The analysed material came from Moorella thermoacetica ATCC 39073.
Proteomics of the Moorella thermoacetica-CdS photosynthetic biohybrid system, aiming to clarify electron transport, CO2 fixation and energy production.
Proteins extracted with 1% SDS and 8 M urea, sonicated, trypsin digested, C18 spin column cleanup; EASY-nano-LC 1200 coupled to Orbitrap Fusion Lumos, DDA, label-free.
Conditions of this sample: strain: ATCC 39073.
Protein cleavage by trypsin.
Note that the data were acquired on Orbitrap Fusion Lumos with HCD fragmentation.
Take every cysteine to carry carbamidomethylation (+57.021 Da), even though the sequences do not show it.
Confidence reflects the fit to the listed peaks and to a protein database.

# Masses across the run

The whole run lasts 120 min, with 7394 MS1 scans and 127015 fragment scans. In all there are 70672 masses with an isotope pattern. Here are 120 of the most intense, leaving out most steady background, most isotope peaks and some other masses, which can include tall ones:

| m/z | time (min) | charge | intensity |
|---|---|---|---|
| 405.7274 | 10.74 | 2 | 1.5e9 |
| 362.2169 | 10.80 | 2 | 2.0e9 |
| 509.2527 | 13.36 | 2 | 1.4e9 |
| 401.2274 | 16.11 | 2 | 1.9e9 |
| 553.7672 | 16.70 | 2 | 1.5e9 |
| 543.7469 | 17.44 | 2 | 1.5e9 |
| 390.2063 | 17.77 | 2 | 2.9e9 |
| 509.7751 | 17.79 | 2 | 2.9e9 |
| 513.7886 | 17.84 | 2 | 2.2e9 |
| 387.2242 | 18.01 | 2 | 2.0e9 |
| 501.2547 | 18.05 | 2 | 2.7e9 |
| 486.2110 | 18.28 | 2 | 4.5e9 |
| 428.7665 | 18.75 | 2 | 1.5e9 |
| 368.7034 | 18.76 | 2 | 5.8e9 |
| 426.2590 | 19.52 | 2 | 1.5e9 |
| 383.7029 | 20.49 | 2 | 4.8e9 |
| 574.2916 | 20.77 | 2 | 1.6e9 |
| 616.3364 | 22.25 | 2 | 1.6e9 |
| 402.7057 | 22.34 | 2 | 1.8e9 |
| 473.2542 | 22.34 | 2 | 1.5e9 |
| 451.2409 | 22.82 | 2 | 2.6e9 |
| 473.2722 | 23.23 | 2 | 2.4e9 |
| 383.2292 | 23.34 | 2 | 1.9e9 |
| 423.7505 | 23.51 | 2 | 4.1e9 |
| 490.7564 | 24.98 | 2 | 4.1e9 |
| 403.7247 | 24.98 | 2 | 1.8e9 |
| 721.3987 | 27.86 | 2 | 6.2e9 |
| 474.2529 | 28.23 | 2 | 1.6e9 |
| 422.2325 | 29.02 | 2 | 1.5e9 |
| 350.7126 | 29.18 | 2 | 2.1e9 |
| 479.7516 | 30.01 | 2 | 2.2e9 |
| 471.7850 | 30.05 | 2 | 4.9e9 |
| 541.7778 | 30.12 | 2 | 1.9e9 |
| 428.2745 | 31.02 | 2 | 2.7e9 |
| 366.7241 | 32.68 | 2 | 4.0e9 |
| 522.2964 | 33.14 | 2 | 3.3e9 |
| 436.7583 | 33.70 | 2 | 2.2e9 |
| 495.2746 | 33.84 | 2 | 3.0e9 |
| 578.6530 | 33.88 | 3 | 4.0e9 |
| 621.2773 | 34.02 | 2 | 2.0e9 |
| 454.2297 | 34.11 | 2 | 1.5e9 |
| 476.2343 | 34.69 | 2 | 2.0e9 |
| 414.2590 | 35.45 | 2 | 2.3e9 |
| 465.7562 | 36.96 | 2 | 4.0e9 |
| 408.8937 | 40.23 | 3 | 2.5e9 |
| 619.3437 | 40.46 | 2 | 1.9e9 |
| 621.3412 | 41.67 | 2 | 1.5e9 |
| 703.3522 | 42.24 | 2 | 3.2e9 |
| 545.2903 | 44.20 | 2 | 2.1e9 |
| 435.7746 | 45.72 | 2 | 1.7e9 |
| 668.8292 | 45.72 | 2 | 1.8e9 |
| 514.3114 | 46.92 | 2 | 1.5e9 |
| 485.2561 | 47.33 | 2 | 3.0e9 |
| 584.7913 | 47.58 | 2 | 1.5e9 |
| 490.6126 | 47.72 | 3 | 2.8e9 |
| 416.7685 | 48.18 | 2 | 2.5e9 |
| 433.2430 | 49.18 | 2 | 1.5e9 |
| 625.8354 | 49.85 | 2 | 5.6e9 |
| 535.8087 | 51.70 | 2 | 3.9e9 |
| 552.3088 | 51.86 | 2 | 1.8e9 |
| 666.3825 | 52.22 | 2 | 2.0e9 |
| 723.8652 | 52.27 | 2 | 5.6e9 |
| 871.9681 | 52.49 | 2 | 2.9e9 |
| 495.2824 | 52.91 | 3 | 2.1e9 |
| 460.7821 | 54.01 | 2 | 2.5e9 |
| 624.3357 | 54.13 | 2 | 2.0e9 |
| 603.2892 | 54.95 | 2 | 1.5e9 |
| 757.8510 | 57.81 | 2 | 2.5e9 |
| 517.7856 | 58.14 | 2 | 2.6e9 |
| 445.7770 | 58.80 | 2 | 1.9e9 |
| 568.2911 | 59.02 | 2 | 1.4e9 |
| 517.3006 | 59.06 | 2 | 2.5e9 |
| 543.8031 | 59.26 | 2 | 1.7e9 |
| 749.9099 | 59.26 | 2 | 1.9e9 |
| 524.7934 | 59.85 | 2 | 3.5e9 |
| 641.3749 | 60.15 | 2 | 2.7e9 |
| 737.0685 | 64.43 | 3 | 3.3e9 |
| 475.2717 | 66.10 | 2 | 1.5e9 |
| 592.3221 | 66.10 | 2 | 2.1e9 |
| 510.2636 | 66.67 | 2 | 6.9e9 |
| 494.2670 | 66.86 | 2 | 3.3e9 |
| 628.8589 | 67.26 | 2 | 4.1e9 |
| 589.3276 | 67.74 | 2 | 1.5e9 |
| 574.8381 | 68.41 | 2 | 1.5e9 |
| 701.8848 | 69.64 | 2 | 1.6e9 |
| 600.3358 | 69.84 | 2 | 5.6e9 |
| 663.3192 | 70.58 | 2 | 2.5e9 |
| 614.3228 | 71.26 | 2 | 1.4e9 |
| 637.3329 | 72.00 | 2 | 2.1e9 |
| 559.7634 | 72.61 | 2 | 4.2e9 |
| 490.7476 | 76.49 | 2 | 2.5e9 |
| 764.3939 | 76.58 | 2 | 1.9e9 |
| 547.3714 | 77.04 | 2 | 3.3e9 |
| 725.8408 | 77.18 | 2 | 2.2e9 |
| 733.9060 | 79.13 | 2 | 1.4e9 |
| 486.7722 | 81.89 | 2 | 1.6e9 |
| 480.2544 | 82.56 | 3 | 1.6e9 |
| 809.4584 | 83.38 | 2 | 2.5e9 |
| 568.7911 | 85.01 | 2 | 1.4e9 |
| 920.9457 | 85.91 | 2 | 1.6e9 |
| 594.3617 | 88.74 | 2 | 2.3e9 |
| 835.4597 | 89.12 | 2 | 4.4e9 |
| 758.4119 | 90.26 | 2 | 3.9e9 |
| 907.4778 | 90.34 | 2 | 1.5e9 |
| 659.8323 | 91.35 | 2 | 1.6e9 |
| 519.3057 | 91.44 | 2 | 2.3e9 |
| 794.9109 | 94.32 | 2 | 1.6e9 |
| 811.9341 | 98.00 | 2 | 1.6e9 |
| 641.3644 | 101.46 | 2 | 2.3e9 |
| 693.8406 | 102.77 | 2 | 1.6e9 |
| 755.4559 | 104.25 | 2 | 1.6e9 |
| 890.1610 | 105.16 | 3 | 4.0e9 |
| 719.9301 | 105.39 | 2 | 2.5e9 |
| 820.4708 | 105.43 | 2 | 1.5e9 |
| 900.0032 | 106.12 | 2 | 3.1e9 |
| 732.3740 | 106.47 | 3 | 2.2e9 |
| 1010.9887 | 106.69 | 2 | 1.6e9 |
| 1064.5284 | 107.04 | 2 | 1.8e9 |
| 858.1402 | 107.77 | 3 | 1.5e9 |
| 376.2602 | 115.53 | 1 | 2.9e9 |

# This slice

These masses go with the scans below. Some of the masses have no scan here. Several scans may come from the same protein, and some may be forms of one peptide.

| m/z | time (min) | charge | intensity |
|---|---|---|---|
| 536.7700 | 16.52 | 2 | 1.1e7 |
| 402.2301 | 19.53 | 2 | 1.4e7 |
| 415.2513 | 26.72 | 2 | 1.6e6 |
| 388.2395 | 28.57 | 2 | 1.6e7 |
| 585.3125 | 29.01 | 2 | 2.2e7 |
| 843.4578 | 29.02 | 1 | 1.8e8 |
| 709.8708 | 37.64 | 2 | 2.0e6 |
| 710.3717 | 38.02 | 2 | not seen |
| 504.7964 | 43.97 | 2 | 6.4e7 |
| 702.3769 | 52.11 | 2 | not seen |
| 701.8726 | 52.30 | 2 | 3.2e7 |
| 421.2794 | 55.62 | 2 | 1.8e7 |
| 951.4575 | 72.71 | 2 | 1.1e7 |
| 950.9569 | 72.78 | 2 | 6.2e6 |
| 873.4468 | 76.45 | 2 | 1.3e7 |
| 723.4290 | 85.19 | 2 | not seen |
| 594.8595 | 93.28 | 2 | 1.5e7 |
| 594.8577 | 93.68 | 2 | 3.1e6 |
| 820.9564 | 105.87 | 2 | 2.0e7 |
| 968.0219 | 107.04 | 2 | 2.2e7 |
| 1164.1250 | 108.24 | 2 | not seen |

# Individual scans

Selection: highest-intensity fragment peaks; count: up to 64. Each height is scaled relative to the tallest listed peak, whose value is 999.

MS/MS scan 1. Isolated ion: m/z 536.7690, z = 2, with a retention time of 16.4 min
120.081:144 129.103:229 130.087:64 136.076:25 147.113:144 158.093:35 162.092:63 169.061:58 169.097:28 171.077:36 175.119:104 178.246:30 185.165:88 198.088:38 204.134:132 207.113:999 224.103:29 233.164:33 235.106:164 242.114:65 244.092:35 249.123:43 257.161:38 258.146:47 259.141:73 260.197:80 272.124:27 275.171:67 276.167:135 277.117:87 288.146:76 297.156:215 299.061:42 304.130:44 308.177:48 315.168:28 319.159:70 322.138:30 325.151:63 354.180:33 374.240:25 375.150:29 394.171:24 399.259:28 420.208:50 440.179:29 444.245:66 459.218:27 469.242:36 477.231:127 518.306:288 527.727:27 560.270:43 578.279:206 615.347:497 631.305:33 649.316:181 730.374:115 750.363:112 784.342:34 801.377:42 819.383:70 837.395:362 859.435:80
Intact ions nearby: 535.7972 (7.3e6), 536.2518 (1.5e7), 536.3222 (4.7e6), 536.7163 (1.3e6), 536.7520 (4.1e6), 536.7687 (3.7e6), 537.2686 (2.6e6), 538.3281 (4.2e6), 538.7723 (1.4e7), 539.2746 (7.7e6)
Call: EGGVDPGSVQK [high]
Source protein: NLPA lipoprotein (Moth_0097, Q2RMA3)
Peak assignments: y1-H2O+ at 129.10; y1-NH3+ at 130.09; y1+ at 147.11; b2-H2O+ at 169.06; b3+ at 244.09; y2-H2O+ at 257.16; y2-NH3+ at 258.15; y2+ at 275.17; y6++ at 308.18; b4-H2O+ at 325.15; y3+ at 374.24; b5-H2O+ at 440.18; y4-NH3+ at 444.25; y6+ at 615.35; y7+ at 730.37
Probable second peptide in the scan: SFSTATGTDGK/2 at m/z 536.25, with y2+ at 204.13; b2+ at 235.11; y3+ at 319.16; b3+ at 322.14; y4+ at 420.21; y5+ at 477.23; y6+ at 578.28; y7+ at 649.32; y8+ at 750.36; y9+ at 837.40

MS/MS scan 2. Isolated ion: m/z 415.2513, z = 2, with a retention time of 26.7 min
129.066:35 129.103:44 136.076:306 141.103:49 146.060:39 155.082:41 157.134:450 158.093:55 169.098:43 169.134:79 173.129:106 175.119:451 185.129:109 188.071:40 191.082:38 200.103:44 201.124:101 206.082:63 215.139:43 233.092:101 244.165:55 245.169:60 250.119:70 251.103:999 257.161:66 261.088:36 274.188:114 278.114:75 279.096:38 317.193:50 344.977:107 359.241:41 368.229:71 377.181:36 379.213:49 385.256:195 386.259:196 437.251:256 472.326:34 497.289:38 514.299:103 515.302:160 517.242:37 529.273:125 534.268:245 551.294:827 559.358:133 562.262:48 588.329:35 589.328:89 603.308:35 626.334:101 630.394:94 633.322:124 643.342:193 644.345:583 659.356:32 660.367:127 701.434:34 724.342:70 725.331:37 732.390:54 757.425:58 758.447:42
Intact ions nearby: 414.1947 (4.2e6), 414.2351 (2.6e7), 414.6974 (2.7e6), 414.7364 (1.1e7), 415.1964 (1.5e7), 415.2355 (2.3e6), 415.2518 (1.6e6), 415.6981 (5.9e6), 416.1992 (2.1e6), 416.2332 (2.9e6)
Call: AGAASLIAR [medium]; or QAIDKVR [very low]
Different peptides fit this precursor.
Source protein: NLPA lipoprotein (Moth_0097, Q2RMA3), if the peptide is right
Peak assignments, assuming the first: b2+ at 129.07; y1-NH3+ at 158.09; y1+ at 175.12; b3+ at 200.10; y3+ at 359.24; y4+ at 472.33; y5+ at 559.36; y6+ at 630.39; y7+ at 701.43; y8+ at 758.45

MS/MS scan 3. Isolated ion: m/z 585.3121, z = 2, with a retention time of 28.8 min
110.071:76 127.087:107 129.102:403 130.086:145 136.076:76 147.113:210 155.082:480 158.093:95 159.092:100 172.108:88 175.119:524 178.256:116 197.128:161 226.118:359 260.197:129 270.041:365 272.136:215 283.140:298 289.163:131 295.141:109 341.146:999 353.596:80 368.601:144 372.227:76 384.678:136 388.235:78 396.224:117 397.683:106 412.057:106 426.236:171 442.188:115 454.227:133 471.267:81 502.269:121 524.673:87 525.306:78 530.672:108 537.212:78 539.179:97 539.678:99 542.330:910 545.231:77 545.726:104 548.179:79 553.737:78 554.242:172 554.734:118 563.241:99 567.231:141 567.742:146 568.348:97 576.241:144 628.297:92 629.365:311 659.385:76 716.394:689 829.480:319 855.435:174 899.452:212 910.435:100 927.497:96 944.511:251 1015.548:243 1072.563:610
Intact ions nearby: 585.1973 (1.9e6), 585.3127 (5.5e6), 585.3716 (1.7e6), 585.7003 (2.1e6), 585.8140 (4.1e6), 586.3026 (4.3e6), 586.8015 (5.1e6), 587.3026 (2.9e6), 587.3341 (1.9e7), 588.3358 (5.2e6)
Call: PGADISSPGQLK [high]
Source protein: NLPA lipoprotein (Moth_0097, Q2RMA3)
Peak assignments: a2+ at 127.09; y1-H2O+ at 129.10; y1-NH3+ at 130.09; y1+ at 147.11; b2+ at 155.08; b3+ at 226.12; y2+ at 260.20; internal-PGQ at 283.14; b4+ at 341.15; internal-PGQL at 396.22; a5+ at 426.24; b5+ at 454.23; y5-NH3+ at 525.31; y5+ at 542.33; b7+ at 628.30; y6+ at 629.37; y7+ at 716.39; y8+ at 829.48; b10+ at 910.44; y9+ at 944.51; y10+ at 1015.55; y11+ at 1072.56

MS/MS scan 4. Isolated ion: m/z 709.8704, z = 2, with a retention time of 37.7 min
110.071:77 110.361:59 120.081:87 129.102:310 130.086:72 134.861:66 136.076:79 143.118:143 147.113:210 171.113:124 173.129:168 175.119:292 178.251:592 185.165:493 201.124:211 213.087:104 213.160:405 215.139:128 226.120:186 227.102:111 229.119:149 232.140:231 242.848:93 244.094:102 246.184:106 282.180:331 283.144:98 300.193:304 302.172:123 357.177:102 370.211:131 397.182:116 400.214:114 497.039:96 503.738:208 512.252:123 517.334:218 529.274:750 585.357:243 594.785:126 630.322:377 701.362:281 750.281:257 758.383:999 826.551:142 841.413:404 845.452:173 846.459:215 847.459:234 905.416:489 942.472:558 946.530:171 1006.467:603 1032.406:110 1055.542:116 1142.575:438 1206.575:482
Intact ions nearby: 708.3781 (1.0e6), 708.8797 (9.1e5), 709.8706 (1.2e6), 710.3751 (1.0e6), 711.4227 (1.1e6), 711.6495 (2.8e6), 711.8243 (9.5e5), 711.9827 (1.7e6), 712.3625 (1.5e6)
Call: IVSLTM[Oxidation]GATPAEGR [high]
Source protein: NLPA lipoprotein (Moth_0097, Q2RMA3)
Peak assignments: internal-SL-CO at 173.13; y1+ at 175.12; a2+ at 185.17; internal-SL at 201.12; b2+ at 213.16; internal-LT at 215.14; y2+ at 232.14; b3-H2O+ at 282.18; b3+ at 300.19; internal-SLT at 302.17; y10++ at 503.74; y5-NH3+ at 512.25; y5+ at 529.27; y12-H2O++ at 594.79; y6+ at 630.32; y7+ at 701.36; y8+ at 758.38; y9-CH4SO+ at 841.41; y9+ at 905.42; y10-CH4SO+ at 942.47; y10+ at 1006.47; y12+ at 1206.58

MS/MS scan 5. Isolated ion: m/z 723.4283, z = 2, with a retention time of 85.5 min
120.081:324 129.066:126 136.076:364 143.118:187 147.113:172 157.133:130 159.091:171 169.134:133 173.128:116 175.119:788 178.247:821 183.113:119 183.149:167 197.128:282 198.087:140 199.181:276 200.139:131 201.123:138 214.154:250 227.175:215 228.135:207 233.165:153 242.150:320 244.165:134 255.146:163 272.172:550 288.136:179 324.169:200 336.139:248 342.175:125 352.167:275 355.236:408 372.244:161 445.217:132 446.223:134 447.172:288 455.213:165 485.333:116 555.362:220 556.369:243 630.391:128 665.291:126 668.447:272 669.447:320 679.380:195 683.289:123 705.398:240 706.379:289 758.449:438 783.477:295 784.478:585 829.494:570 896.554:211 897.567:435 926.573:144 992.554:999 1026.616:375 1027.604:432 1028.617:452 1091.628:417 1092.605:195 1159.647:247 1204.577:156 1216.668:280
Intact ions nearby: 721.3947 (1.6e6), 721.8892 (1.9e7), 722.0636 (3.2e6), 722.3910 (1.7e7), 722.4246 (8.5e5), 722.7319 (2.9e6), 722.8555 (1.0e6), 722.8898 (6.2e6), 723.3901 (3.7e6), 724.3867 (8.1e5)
Call: LLQVYAGAASLIAR [high]
Source protein: NLPA lipoprotein (Moth_0097, Q2RMA3)
Peak assignments: Imm-Y at 136.08; y1+ at 175.12; a2+ at 199.18; b2+ at 227.18; b3+ at 355.24; y6+ at 630.39; y8+ at 758.45; y9+ at 829.49; y10+ at 992.55; y11+ at 1091.63
Probable second peptide in the scan: AGTGMEIDIALVPR/2 at m/z 721.89, with b2+ at 129.07; y2+ at 272.17; y5+ at 555.36; y6+ at 668.45; y7+ at 783.48; y8+ at 896.55

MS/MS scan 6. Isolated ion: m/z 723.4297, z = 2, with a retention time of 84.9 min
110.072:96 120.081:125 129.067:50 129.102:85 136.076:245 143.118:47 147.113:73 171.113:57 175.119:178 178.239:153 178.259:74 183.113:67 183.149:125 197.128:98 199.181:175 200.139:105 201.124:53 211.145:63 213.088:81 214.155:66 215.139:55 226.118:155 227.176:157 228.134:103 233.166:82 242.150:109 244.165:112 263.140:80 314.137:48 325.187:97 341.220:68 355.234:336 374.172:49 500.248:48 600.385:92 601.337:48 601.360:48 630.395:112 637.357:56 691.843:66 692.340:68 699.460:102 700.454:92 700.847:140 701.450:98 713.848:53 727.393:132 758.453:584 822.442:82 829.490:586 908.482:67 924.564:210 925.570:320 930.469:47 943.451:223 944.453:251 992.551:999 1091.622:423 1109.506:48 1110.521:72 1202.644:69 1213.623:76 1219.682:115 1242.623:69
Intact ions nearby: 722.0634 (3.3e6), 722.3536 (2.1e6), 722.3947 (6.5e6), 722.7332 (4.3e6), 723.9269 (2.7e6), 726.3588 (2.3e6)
The same precursor as scan 5. Shared peaks include scan 5's b2+, b3+, y1+, y6+, y8+, y9+, y10+ and y11+.
Call: LLQVYAGAASLIAR [high]
Source protein: NLPA lipoprotein (Moth_0097, Q2RMA3)
Peak assignments: internal-AG at 129.07; Imm-Y at 136.08; y1+ at 175.12; internal-SL-H2O at 183.11; a2+ at 199.18; internal-QV-CO at 200.14; internal-SL at 201.12; internal-LQ-CO at 214.16; b2+ at 227.18; internal-QV at 228.13; internal-LQ at 242.15; internal-VY at 263.14; internal-LQV at 341.22; b3+ at 355.23; y12-H2O++ at 601.34; y6+ at 630.40; y8+ at 758.45; y9+ at 829.49; y10+ at 992.55; y11+ at 1091.62; y12+ at 1219.68
Probable second peptide in the scan: IRDDLNTDPSLPQVIAQIR/3 at m/z 722.06, with b4+ at 500.25; y5+ at 600.39; y8+ at 924.56; b8+ at 943.45

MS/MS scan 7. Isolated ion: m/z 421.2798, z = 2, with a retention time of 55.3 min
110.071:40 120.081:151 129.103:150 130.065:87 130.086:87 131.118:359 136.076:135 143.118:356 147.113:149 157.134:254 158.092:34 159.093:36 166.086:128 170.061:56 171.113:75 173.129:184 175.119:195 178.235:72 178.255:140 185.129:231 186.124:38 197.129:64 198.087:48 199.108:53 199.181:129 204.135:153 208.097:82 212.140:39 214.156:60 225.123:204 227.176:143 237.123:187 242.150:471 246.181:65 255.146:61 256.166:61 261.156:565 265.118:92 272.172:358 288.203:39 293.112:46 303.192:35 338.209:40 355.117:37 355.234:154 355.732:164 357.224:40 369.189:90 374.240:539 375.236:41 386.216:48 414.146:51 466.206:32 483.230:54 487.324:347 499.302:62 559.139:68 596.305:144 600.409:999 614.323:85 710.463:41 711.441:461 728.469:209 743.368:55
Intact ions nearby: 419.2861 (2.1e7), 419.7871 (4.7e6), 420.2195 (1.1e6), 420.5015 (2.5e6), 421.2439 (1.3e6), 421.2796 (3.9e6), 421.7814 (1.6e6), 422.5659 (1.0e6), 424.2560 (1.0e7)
Call: LQLLLGGK [high]
Source protein: NLPA lipoprotein (Moth_0097, Q2RMA3)
Peak assignments: y1-H2O+ at 129.10; y1-NH3+ at 130.09; internal-LG-CO at 143.12; y1+ at 147.11; internal-LG at 171.11; y2-H2O+ at 186.12; internal-LL-CO at 199.18; y2+ at 204.14; a2+ at 214.16; b2-NH3+ at 225.12; internal-LL at 227.18; b2+ at 242.15; y3+ at 261.16; b3-NH3+ at 338.21; b3+ at 355.23; y4+ at 374.24; y5+ at 487.32; y6+ at 600.41; y7-NH3+ at 711.44; y7+ at 728.47

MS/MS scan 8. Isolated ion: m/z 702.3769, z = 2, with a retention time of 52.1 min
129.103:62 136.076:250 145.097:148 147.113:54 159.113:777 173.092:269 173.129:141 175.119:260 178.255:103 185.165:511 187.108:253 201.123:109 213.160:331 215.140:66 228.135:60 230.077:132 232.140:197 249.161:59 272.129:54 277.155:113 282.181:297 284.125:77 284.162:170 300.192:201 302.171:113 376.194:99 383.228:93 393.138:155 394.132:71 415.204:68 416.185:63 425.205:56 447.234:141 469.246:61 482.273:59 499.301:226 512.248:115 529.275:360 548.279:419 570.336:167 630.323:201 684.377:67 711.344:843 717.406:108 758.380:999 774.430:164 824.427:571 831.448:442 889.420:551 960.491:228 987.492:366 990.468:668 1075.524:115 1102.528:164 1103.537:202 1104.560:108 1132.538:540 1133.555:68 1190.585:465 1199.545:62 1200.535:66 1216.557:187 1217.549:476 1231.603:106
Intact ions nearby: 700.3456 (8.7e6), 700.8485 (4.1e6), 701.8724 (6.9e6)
Call: IVSLTMGATPAEGR via the M+1 peak [high]
Source protein: NLPA lipoprotein (Moth_0097, Q2RMA3)
Peak assignments: y1+ at 175.12; a2+ at 185.17; b2+ at 213.16; y2+ at 232.14; b3-H2O+ at 282.18; internal-SLT-H2O at 284.16; b3+ at 300.19; internal-SLT at 302.17; y5-NH3+ at 512.25; y5+ at 529.28; y6+ at 630.32; b7-H2O+ at 684.38; y8+ at 758.38; y9+ at 889.42; y10+ at 990.47; y12+ at 1190.59

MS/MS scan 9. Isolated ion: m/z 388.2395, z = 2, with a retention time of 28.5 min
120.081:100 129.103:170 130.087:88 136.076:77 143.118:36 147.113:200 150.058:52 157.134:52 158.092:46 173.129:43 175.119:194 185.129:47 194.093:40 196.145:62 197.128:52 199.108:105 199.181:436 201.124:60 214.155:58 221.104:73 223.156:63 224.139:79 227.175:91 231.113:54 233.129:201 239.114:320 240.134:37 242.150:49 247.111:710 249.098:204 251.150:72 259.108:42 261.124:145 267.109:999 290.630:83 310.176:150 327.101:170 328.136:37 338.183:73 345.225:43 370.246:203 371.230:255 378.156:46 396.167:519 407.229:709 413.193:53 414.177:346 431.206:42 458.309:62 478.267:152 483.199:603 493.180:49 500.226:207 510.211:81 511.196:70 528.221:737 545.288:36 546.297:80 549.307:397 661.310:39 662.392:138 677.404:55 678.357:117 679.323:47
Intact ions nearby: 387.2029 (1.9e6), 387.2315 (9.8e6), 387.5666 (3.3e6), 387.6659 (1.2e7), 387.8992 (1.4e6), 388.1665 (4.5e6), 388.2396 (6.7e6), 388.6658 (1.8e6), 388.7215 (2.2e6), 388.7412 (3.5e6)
Call: LLAAPYK [high]
Source protein: NLPA lipoprotein (Moth_0097, Q2RMA3)
Peak assignments: y1-H2O+ at 129.10; y1-NH3+ at 130.09; Imm-Y at 136.08; y1+ at 147.11; a2+ at 199.18; b2+ at 227.18; internal-AAP at 240.13; y2+ at 310.18; y3+ at 407.23; y4+ at 478.27; y5+ at 549.31; y6+ at 662.39

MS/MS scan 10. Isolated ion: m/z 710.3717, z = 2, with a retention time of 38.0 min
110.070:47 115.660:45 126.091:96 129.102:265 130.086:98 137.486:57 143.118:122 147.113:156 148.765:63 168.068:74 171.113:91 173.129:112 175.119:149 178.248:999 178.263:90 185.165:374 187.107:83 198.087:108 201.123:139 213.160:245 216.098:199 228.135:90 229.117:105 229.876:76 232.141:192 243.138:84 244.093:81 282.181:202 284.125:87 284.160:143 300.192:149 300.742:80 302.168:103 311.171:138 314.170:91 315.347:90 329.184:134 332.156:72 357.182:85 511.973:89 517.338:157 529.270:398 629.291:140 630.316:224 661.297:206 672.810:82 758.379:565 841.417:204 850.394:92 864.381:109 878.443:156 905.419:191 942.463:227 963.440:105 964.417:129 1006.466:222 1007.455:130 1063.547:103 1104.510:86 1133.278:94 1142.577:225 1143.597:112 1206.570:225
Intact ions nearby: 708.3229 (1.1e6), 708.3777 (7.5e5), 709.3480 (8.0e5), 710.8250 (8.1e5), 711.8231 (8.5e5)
Call: IVSLTM[Oxidation]GATPAEGR via the M+1 peak [high]
Source protein: NLPA lipoprotein (Moth_0097, Q2RMA3)
Peak assignments: y1+ at 175.12; a2+ at 185.17; b2+ at 213.16; y2+ at 232.14; b3-H2O+ at 282.18; b3+ at 300.19; y5+ at 529.27; y6+ at 630.32; y8+ at 758.38; y9-CH4SO+ at 841.42; y9+ at 905.42; y10-CH4SO+ at 942.46; y10+ at 1006.47; y12-CH4SO+ at 1142.58; y12+ at 1206.57

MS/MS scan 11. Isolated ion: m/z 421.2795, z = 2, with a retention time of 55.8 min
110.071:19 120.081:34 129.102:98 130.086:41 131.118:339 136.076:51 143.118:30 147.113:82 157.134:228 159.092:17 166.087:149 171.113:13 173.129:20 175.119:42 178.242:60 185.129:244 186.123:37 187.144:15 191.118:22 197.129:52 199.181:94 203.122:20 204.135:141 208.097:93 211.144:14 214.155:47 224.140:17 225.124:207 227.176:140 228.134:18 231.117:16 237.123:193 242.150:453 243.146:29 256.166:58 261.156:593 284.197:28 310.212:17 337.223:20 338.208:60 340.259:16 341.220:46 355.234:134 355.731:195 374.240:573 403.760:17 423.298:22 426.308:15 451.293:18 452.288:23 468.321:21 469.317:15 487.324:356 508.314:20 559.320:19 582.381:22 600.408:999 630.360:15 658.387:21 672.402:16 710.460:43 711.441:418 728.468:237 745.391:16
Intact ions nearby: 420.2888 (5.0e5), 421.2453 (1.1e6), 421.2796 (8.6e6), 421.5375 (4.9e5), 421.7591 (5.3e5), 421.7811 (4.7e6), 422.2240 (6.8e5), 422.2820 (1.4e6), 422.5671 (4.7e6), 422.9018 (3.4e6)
Same precursor as scan 7 and at about the same time. The peaks in common include scan 7's b3+, y1+, y2+, y3+, y4+, y5+, y6+ and y7+.
Call: LQLLLGGK [high]
Source protein: NLPA lipoprotein (Moth_0097, Q2RMA3)
Peak assignments: y1-H2O+ at 129.10; y1-NH3+ at 130.09; internal-LG-CO at 143.12; y1+ at 147.11; internal-LG at 171.11; y2-H2O+ at 186.12; internal-LL-CO at 199.18; y2+ at 204.14; a2+ at 214.16; b2-H2O+ at 224.14; b2-NH3+ at 225.12; internal-LL at 227.18; internal-LGG at 228.13; b2+ at 242.15; y3-H2O+ at 243.15; y3+ at 261.16; internal-LLG at 284.20; b3-H2O+ at 337.22; b3-NH3+ at 338.21; internal-LLL at 340.26; internal-LLGG at 341.22; b3+ at 355.23; y4+ at 374.24; b4-NH3+ at 451.29; b4+ at 468.32; y5+ at 487.32; y6+ at 600.41; y7-NH3+ at 711.44; y7+ at 728.47

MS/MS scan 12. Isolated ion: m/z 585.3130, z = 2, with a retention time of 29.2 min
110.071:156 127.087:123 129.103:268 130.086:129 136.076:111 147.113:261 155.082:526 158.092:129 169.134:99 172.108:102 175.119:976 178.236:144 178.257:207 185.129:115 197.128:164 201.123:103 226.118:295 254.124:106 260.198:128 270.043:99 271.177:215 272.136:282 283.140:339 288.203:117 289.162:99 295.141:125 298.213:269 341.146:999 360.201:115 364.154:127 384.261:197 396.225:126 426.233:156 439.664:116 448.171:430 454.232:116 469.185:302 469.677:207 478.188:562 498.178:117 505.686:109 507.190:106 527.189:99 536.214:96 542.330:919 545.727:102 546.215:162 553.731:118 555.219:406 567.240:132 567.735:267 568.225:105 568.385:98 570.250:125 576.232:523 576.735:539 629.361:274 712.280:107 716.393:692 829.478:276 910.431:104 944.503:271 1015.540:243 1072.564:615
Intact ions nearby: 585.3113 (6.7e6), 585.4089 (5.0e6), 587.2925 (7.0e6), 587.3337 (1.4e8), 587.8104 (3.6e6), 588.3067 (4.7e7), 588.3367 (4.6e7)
The same precursor as scan 3 and at about the same time. Recurring here: scan 3's y2+, y5+, y6+, y7+, y8+, y9+, y10+ and y11+.
Call: PGADISSPGQLK [high]
Source protein: NLPA lipoprotein (Moth_0097, Q2RMA3)
Peak assignments: a2+ at 127.09; y1-H2O+ at 129.10; y1-NH3+ at 130.09; y1+ at 147.11; b2+ at 155.08; b3+ at 226.12; y2+ at 260.20; internal-PGQ at 283.14; b4+ at 341.15; internal-PGQL at 396.23; a5+ at 426.23; b5+ at 454.23; y5+ at 542.33; y6+ at 629.36; y7+ at 716.39; y8+ at 829.48; b10+ at 910.43; y9+ at 944.50; y10+ at 1015.54; y11+ at 1072.56

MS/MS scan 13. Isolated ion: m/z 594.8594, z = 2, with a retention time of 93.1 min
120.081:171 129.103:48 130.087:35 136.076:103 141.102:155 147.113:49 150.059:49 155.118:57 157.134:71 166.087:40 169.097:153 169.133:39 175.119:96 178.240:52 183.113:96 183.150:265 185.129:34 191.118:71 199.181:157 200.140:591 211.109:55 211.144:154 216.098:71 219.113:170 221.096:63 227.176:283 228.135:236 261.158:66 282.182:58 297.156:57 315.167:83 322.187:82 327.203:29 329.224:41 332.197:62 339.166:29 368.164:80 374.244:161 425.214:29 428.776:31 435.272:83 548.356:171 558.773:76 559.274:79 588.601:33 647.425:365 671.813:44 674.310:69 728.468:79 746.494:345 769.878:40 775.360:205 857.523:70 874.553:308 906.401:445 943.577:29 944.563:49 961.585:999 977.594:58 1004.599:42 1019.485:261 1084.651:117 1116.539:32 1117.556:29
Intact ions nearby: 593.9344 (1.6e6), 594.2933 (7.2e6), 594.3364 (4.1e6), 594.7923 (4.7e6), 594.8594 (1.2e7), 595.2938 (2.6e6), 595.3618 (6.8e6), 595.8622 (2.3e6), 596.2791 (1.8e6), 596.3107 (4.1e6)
Call: NLSQVVLIFR [high]
Source protein: NLPA lipoprotein (Moth_0097, Q2RMA3)
Peak assignments: Imm-F at 120.08; y1+ at 175.12; internal-LI-CO at 199.18; a2+ at 200.14; b2-NH3+ at 211.11; internal-SQ at 216.10; internal-LI at 227.18; b2+ at 228.14; internal-IF at 261.16; b3-H2O+ at 297.16; b3+ at 315.17; y2+ at 322.19; internal-QVV at 327.20; internal-LIF at 374.24; b4-H2O+ at 425.21; y3+ at 435.27; y4+ at 548.36; y5+ at 647.43; y6+ at 746.49; y7-NH3+ at 857.52; y7+ at 874.55; y8-H2O+ at 943.58; y8-NH3+ at 944.56; y8+ at 961.59

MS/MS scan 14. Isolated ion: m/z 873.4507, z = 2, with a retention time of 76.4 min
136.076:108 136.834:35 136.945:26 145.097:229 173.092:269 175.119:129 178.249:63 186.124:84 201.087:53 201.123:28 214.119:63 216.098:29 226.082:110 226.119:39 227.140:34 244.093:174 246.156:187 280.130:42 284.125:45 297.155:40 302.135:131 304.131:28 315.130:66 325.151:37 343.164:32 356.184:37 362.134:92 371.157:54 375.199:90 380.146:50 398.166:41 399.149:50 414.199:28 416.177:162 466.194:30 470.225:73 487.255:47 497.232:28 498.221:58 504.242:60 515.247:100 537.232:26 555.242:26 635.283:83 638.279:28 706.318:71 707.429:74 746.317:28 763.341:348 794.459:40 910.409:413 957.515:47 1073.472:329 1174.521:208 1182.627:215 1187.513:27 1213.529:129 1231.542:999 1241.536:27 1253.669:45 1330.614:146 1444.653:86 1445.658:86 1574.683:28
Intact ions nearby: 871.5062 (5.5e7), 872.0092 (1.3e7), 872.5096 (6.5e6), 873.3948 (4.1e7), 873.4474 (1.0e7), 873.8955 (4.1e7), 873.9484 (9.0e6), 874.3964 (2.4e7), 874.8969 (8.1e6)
Call: DTYLAPQYSPPQLPR [fairly high]
Source protein: NLPA lipoprotein (Moth_0097, Q2RMA3)
Peak assignments: Imm-Y at 136.08; y1+ at 175.12; b3-H2O+ at 362.13; b3+ at 380.15; y7+ at 794.46; y8+ at 957.52; y10+ at 1182.63; y11+ at 1253.67
Probable second peptide in the scan: TAENVGTYFGAMEEAR/2 at m/z 873.39, with b2+ at 173.09; y2+ at 246.16; b3+ at 302.14; y3+ at 375.20; b4+ at 416.18; y4+ at 504.24; b5+ at 515.25; y5+ at 635.28; y6+ at 706.32; y7+ at 763.34; y8+ at 910.41; y9+ at 1073.47; y10+ at 1174.52; y11+ at 1231.54; y12+ at 1330.61; y13+ at 1444.65

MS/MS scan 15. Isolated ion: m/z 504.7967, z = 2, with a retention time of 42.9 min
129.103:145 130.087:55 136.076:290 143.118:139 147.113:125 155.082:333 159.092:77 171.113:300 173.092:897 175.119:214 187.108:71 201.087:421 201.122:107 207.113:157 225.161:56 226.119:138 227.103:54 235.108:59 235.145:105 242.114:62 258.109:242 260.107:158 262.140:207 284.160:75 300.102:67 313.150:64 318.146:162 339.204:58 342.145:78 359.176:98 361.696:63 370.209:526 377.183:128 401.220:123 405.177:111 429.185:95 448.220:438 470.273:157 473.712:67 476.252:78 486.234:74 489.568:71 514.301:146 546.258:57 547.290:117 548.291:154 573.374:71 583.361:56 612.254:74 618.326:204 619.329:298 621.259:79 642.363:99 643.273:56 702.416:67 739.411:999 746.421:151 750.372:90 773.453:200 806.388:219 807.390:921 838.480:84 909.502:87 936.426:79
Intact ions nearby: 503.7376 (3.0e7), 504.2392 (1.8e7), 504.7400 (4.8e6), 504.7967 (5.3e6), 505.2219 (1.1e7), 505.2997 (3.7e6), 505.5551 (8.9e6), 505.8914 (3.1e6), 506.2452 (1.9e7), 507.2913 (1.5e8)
Call: VAVPQIPER [high]
Source protein: NLPA lipoprotein (Moth_0097, Q2RMA3)
Peak assignments: a2+ at 143.12; b2+ at 171.11; y1+ at 175.12; internal-PQI at 339.20; y6-NH3++ at 361.70; y6++ at 370.21; y4+ at 514.30; y5+ at 642.36; y6+ at 739.41; y7+ at 838.48
Probable second peptide in the scan: AEGMAVWDK/2 at m/z 503.74, with y1+ at 147.11; b2+ at 201.09; b3+ at 258.11; y2+ at 262.14; y3+ at 448.22; y4+ at 547.29; y5+ at 618.33; y7+ at 806.39

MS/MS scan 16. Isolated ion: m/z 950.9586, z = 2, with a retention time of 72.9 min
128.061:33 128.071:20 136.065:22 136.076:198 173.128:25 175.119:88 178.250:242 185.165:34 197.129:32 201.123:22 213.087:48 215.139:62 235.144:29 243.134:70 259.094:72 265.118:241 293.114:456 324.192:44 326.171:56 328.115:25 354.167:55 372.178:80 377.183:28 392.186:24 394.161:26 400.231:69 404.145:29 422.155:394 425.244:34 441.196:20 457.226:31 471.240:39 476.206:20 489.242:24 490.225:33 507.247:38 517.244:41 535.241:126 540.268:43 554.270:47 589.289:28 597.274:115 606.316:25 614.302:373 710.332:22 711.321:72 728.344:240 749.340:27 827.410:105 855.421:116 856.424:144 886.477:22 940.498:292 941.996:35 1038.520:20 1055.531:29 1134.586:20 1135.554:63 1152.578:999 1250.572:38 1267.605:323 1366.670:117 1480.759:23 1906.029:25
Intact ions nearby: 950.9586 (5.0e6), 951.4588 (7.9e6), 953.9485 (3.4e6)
Call: YEELVDPDLVNPGGNNR [high]
Source protein: NLPA lipoprotein (Moth_0097, Q2RMA3)
Peak assignments: Imm-Y at 136.08; y1+ at 175.12; internal-DP at 213.09; internal-EL-CO at 215.14; internal-EL at 243.13; internal-EE at 259.09; a2+ at 265.12; b2+ at 293.11; internal-PDL at 326.17; internal-DPD at 328.12; internal-EEL-H2O at 354.17; internal-EEL at 372.18; a3+ at 394.16; b3-H2O+ at 404.15; b3+ at 422.16; internal-DPDL at 441.20; internal-ELVD at 457.23; a4+ at 507.25; y5+ at 517.24; b4+ at 535.24; y6-NH3+ at 597.27; y6+ at 614.30; y7-NH3+ at 711.32; y7+ at 728.34; b6+ at 749.34; y8+ at 827.41; y9+ at 940.50; y10+ at 1055.53; y11-NH3+ at 1135.55; y11+ at 1152.58; y12-NH3+ at 1250.57; y12+ at 1267.61; y13+ at 1366.67

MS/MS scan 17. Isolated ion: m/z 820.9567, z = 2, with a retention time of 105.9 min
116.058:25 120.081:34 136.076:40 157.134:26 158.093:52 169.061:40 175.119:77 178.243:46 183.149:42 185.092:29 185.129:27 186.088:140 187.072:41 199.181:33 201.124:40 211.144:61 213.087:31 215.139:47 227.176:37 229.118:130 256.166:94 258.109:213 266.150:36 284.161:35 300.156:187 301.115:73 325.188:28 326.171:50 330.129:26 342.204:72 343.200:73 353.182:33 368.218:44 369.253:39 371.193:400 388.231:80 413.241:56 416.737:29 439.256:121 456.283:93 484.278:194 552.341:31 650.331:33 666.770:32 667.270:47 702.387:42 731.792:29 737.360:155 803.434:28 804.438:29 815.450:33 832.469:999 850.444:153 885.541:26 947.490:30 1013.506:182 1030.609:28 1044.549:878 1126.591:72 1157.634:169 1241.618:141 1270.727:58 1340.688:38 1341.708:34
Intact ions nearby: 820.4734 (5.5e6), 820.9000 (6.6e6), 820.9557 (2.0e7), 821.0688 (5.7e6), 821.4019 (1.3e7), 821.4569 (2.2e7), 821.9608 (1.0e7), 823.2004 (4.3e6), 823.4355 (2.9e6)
Call: LDAALLPDPFASLAAR [high]
Source protein: NLPA lipoprotein (Moth_0097, Q2RMA3)
Peak assignments: Imm-F at 120.08; internal-AL-CO at 157.13; y1-NH3+ at 158.09; y1+ at 175.12; internal-LP-CO at 183.15; internal-PD-CO at 185.09; internal-AL at 185.13; internal-DA at 187.07; internal-LL-CO at 199.18; a2+ at 201.12; internal-LP at 211.14; internal-PD at 213.09; internal-LL at 227.18; b2+ at 229.12; internal-AAL at 256.17; internal-DAA at 258.11; b3+ at 300.16; internal-LPD at 326.17; a4+ at 343.20; b4-H2O+ at 353.18; internal-AALL at 369.25; b4+ at 371.19; y8++ at 416.74; internal-LLPD at 439.26; a5+ at 456.28; b5+ at 484.28; y8-NH3+ at 815.45; y8+ at 832.47; y9+ at 947.49; y10+ at 1044.55; y11+ at 1157.63; y12+ at 1270.73
Probable second peptide in the scan: NADVDLYISFDNVR/2 at m/z 820.90, with b2+ at 186.09; b3+ at 301.12; y3+ at 388.23; y5+ at 650.33; y6+ at 737.36; y7+ at 850.44; y8+ at 1013.51; y9+ at 1126.59; y10+ at 1241.62; y11+ at 1340.69

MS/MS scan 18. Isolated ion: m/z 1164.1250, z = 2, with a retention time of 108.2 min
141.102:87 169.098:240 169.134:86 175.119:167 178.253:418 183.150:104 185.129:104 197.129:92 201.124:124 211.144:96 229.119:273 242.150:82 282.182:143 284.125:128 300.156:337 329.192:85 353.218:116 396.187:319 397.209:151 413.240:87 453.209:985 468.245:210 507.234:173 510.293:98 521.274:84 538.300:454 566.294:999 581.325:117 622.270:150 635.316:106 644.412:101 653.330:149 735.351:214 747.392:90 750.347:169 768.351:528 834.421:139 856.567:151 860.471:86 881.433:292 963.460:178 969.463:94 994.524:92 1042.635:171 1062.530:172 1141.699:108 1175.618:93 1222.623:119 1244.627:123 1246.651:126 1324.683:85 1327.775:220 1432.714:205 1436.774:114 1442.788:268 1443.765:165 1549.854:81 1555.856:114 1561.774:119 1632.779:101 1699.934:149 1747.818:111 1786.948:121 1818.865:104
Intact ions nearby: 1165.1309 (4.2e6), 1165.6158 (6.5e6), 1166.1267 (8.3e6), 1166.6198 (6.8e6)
Call: DLALQSGSIDGEVADIVATALLR [high]
Source protein: NLPA lipoprotein (Moth_0097, Q2RMA3)
Peak assignments: y1+ at 175.12; a2+ at 201.12; b2+ at 229.12; b3+ at 300.16; b4+ at 413.24; y6+ at 644.41; y8+ at 856.57; y10+ at 1042.64; y11+ at 1141.70; y13+ at 1327.78; y14+ at 1442.79; y15+ at 1555.86; y17+ at 1699.93; y18+ at 1786.95

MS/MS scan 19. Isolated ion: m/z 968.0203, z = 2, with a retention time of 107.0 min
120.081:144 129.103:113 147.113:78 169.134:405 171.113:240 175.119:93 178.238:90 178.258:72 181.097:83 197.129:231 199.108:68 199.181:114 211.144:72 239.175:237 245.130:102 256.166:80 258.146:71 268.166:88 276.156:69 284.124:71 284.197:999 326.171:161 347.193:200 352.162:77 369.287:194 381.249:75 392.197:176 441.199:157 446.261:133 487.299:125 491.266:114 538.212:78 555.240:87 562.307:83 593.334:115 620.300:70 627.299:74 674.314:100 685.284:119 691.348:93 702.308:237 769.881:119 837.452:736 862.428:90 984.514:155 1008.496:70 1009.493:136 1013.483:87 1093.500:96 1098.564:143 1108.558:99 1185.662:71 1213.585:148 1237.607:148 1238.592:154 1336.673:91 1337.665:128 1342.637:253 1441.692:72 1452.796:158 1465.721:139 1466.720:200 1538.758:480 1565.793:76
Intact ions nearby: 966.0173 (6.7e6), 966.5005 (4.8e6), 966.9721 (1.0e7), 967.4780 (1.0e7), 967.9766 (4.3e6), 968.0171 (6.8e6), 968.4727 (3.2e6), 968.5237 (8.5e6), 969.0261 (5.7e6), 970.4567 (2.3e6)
Call: LGLIPVEDNFPFFVAEK [high]
Source protein: NLPA lipoprotein (Moth_0097, Q2RMA3)
Peak assignments: Imm-F at 120.08; y1-H2O+ at 129.10; y1+ at 147.11; internal-PV-CO at 169.13; b2+ at 171.11; internal-PV at 197.13; internal-IP at 211.14; internal-FP at 245.13; y2-H2O+ at 258.15; y2+ at 276.16; b3+ at 284.20; internal-PVE at 326.17; y3+ at 347.19; internal-GLIP at 381.25; internal-FPF at 392.20; internal-PVED at 441.20; y4+ at 446.26; internal-PFFV at 491.27; internal-PVEDN at 555.24; internal-PFFVA at 562.31; y5+ at 593.33; internal-PFFVAE at 691.35; internal-PVEDNF at 702.31; y13++ at 769.88; y7+ at 837.45; y8+ at 984.51; y10+ at 1213.59; y11+ at 1342.64; y12+ at 1441.69; y13+ at 1538.76

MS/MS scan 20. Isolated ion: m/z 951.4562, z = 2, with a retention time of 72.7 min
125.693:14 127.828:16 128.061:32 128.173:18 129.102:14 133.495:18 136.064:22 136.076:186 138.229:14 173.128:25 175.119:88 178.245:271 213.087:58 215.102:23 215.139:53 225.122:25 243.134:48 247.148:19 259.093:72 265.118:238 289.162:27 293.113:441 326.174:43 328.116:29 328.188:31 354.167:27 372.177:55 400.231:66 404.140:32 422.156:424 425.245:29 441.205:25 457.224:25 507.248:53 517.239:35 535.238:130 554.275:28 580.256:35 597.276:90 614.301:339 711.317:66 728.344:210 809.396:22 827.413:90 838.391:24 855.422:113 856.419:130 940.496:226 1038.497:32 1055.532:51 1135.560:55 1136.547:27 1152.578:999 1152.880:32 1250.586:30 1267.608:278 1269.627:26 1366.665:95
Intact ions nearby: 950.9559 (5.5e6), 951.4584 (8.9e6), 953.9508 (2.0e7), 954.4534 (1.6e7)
Call: YEELVDPDLVNPGGNNR via the M+1 peak [high]
Source protein: NLPA lipoprotein (Moth_0097, Q2RMA3)
Peak assignments: Imm-Y at 136.08; y1+ at 175.12; internal-DP at 213.09; internal-VD at 215.10; internal-EL-CO at 215.14; internal-EL-H2O at 225.12; internal-EL at 243.13; internal-EE at 259.09; a2+ at 265.12; y2+ at 289.16; b2+ at 293.11; internal-PDL at 326.17; internal-DPD at 328.12; internal-LVD at 328.19; internal-EEL-H2O at 354.17; internal-EEL at 372.18; b3+ at 422.16; a4+ at 507.25; b4+ at 535.24; y6-NH3+ at 597.28; y6+ at 614.30; y7-NH3+ at 711.32; y7+ at 728.34; y8+ at 827.41; y9+ at 940.50; y10-NH3+ at 1038.50; y10+ at 1055.53; y11-NH3+ at 1135.56; y11+ at 1152.58; y12-NH3+ at 1250.59; y12+ at 1267.61; y13+ at 1366.67

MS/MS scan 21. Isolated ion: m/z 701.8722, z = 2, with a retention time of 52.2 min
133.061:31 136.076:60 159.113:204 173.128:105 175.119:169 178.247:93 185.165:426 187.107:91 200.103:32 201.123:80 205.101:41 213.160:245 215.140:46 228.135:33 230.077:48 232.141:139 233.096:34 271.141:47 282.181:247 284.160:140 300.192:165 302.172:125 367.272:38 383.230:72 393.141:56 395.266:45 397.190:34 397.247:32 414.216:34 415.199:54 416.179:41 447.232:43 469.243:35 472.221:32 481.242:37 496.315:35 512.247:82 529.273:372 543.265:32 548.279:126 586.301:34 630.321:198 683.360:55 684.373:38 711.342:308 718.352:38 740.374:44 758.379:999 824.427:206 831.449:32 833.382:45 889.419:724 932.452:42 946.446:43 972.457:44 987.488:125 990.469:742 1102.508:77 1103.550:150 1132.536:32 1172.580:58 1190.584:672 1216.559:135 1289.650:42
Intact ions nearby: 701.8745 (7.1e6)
Relative to scan 4, the neutral mass is about 16.00 Da lighter. Recurring here: that scan's b2+, b3+, y1+, y2+, y5+, y6+ and y8+. Moved by the same mass: that scan's y9+ to 889.42, y10+ to 990.47, y12+ to 1190.58.
Call: IVSLTMGATPAEGR [high]
Source protein: NLPA lipoprotein (Moth_0097, Q2RMA3)
Peak assignments: internal-SL-CO at 173.13; y1+ at 175.12; a2+ at 185.17; internal-SL at 201.12; internal-TM-CO at 205.10; b2+ at 213.16; internal-LT at 215.14; y2+ at 232.14; internal-TM at 233.10; b3-H2O+ at 282.18; internal-SLT-H2O at 284.16; b3+ at 300.19; internal-SLT at 302.17; b4-H2O+ at 395.27; b5-H2O+ at 496.32; y5-NH3+ at 512.25; y5+ at 529.27; y6+ at 630.32; b7-H2O+ at 684.37; y8-H2O+ at 740.37; y8+ at 758.38; y9+ at 889.42; y10-H2O+ at 972.46; y10+ at 990.47; y11+ at 1103.55; y12-H2O+ at 1172.58; y12+ at 1190.58; y13+ at 1289.65
Probable second peptide in the scan: SVNDYLYTASNR/2 at m/z 701.83, with b2+ at 187.11; b4+ at 416.18; y4+ at 447.23; y5+ at 548.28; y6+ at 711.34; y7+ at 824.43; y8+ at 987.49; y10+ at 1216.56

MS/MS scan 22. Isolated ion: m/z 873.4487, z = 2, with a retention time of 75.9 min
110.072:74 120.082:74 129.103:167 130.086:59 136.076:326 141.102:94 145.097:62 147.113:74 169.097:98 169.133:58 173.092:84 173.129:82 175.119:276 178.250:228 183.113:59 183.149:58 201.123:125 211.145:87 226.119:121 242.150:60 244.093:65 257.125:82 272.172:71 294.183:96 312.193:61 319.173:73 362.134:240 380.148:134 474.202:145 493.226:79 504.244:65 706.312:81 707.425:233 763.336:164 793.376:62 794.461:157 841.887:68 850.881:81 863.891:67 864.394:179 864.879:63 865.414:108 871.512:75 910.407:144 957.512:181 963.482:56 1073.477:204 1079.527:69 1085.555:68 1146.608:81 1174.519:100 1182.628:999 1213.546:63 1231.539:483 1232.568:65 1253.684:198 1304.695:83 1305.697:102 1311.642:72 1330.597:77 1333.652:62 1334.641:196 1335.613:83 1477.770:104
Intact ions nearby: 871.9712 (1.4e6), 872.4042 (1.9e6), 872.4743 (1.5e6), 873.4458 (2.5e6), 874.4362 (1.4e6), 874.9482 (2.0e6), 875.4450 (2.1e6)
Same precursor as scan 14. Shared peaks include that scan's b3+, y1+, y7+, y8+, y10+ and y11+.
Call: DTYLAPQYSPPQLPR [high]
Source protein: NLPA lipoprotein (Moth_0097, Q2RMA3)
Peak assignments: Imm-Y at 136.08; y1+ at 175.12; y2+ at 272.17; b3-H2O+ at 362.13; b3+ at 380.15; b4+ at 493.23; y6+ at 707.43; y7+ at 794.46; y8+ at 957.51; y9+ at 1085.56; y10+ at 1182.63; y11+ at 1253.68
Probable second peptide in the scan: TAENVGTYFGAMEEAR/2 at m/z 873.39, with b2+ at 173.09; y4+ at 504.24; y8+ at 910.41; y9+ at 1073.48; y10+ at 1174.52; y11+ at 1231.54

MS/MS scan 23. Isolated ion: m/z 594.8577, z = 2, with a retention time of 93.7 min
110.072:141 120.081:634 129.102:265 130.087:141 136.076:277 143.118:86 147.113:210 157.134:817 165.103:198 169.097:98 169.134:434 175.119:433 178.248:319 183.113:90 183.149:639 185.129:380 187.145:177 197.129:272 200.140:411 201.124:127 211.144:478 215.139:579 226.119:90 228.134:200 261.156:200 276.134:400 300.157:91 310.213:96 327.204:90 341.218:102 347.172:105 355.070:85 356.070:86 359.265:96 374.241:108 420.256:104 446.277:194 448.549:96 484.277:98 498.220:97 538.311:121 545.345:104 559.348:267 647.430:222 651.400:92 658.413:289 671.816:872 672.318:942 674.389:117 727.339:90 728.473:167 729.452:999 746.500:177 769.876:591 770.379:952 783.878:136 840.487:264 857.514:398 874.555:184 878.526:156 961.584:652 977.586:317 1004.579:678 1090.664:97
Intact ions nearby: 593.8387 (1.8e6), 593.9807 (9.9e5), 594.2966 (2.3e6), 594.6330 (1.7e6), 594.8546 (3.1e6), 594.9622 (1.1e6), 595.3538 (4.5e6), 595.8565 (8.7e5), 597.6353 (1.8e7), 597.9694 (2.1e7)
The same precursor as scan 13. Shared peaks include scan 13's b2+, y1+, y5+, y6+, y7+ and y8+.
Call: NLSQVVLIFR [high]
Source protein: NLPA lipoprotein (Moth_0097, Q2RMA3)
Peak assignments: Imm-F at 120.08; y1+ at 175.12; a2+ at 200.14; b2+ at 228.13; internal-QVV at 327.20; y5+ at 647.43; y6+ at 746.50; y7+ at 874.56; y8+ at 961.58

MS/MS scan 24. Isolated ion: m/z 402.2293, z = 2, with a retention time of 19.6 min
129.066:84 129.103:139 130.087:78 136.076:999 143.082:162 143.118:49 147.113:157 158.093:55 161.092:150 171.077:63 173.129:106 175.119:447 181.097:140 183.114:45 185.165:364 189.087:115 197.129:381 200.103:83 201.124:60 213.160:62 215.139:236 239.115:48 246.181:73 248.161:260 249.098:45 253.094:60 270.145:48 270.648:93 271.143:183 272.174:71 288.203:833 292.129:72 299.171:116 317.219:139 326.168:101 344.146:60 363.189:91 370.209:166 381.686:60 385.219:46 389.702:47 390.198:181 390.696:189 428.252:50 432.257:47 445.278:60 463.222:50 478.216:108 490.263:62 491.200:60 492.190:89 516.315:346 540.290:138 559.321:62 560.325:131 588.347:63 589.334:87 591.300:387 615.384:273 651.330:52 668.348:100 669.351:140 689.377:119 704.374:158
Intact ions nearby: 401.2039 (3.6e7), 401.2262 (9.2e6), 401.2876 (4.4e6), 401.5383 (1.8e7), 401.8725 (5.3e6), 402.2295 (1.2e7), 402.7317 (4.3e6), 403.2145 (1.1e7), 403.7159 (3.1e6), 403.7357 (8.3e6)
Call: VILDDTK [high]
Source protein: NLPA lipoprotein (Moth_0097, Q2RMA3)
Peak assignments: y1-H2O+ at 129.10; y1-NH3+ at 130.09; y1+ at 147.11; a2+ at 185.17; b2+ at 213.16; y2+ at 248.16; y3+ at 363.19; y4+ at 478.22; y5+ at 591.30

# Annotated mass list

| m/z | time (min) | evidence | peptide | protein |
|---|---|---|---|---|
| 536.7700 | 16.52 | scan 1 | EGGVDPGSVQK | NLPA lipoprotein (Q2RMA3) |
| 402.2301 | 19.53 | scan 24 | VILDDTK | NLPA lipoprotein (Q2RMA3) |
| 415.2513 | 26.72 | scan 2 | AGAASLIAR (uncertain) | NLPA lipoprotein (Q2RMA3), if the peptide is right |
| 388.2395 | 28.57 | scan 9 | LLAAPYK | NLPA lipoprotein (Q2RMA3) |
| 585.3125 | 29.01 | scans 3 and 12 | PGADISSPGQLK | NLPA lipoprotein (Q2RMA3) |
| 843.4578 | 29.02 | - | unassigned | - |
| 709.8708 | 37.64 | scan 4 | IVSLTM[Oxidation]GATPAEGR | NLPA lipoprotein (Q2RMA3) |
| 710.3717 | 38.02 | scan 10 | IVSLTM[Oxidation]GATPAEGR via the M+1 peak | NLPA lipoprotein (Q2RMA3) |
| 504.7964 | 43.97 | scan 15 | VAVPQIPER | NLPA lipoprotein (Q2RMA3) |
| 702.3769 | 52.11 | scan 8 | IVSLTMGATPAEGR via the M+1 peak | NLPA lipoprotein (Q2RMA3) |
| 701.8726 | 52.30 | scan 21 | IVSLTMGATPAEGR | NLPA lipoprotein (Q2RMA3) |
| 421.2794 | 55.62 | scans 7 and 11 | LQLLLGGK | NLPA lipoprotein (Q2RMA3) |
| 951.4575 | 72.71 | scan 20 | YEELVDPDLVNPGGNNR via the M+1 peak | NLPA lipoprotein (Q2RMA3) |
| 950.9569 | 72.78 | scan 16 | YEELVDPDLVNPGGNNR | NLPA lipoprotein (Q2RMA3) |
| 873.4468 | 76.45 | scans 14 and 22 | DTYLAPQYSPPQLPR | NLPA lipoprotein (Q2RMA3) |
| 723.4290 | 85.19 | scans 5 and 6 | LLQVYAGAASLIAR | NLPA lipoprotein (Q2RMA3) |
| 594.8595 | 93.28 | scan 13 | NLSQVVLIFR | NLPA lipoprotein (Q2RMA3) |
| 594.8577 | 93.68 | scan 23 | NLSQVVLIFR | NLPA lipoprotein (Q2RMA3) |
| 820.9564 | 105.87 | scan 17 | LDAALLPDPFASLAAR | NLPA lipoprotein (Q2RMA3) |
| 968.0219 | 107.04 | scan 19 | LGLIPVEDNFPFFVAEK | NLPA lipoprotein (Q2RMA3) |
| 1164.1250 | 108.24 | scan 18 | DLALQSGSIDGEVADIVATALLR | NLPA lipoprotein (Q2RMA3) |

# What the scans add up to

- Scans 1, 3, 4, 5, 6, 7, 8, 9, 10, 11, 12, 13, 14, 15, 16, 17, 18, 19, 20, 21, 22, 23 and 24: 14 peptides of NLPA lipoprotein (Moth_0097, Q2RMA3). These scans cover residues 38-54, 77-99, 107-120, 127-138, 160-203, 208-214, 218-227, 241-254, 275-289 and 305-328 of its 328 residues. Scan 2 may belong here too.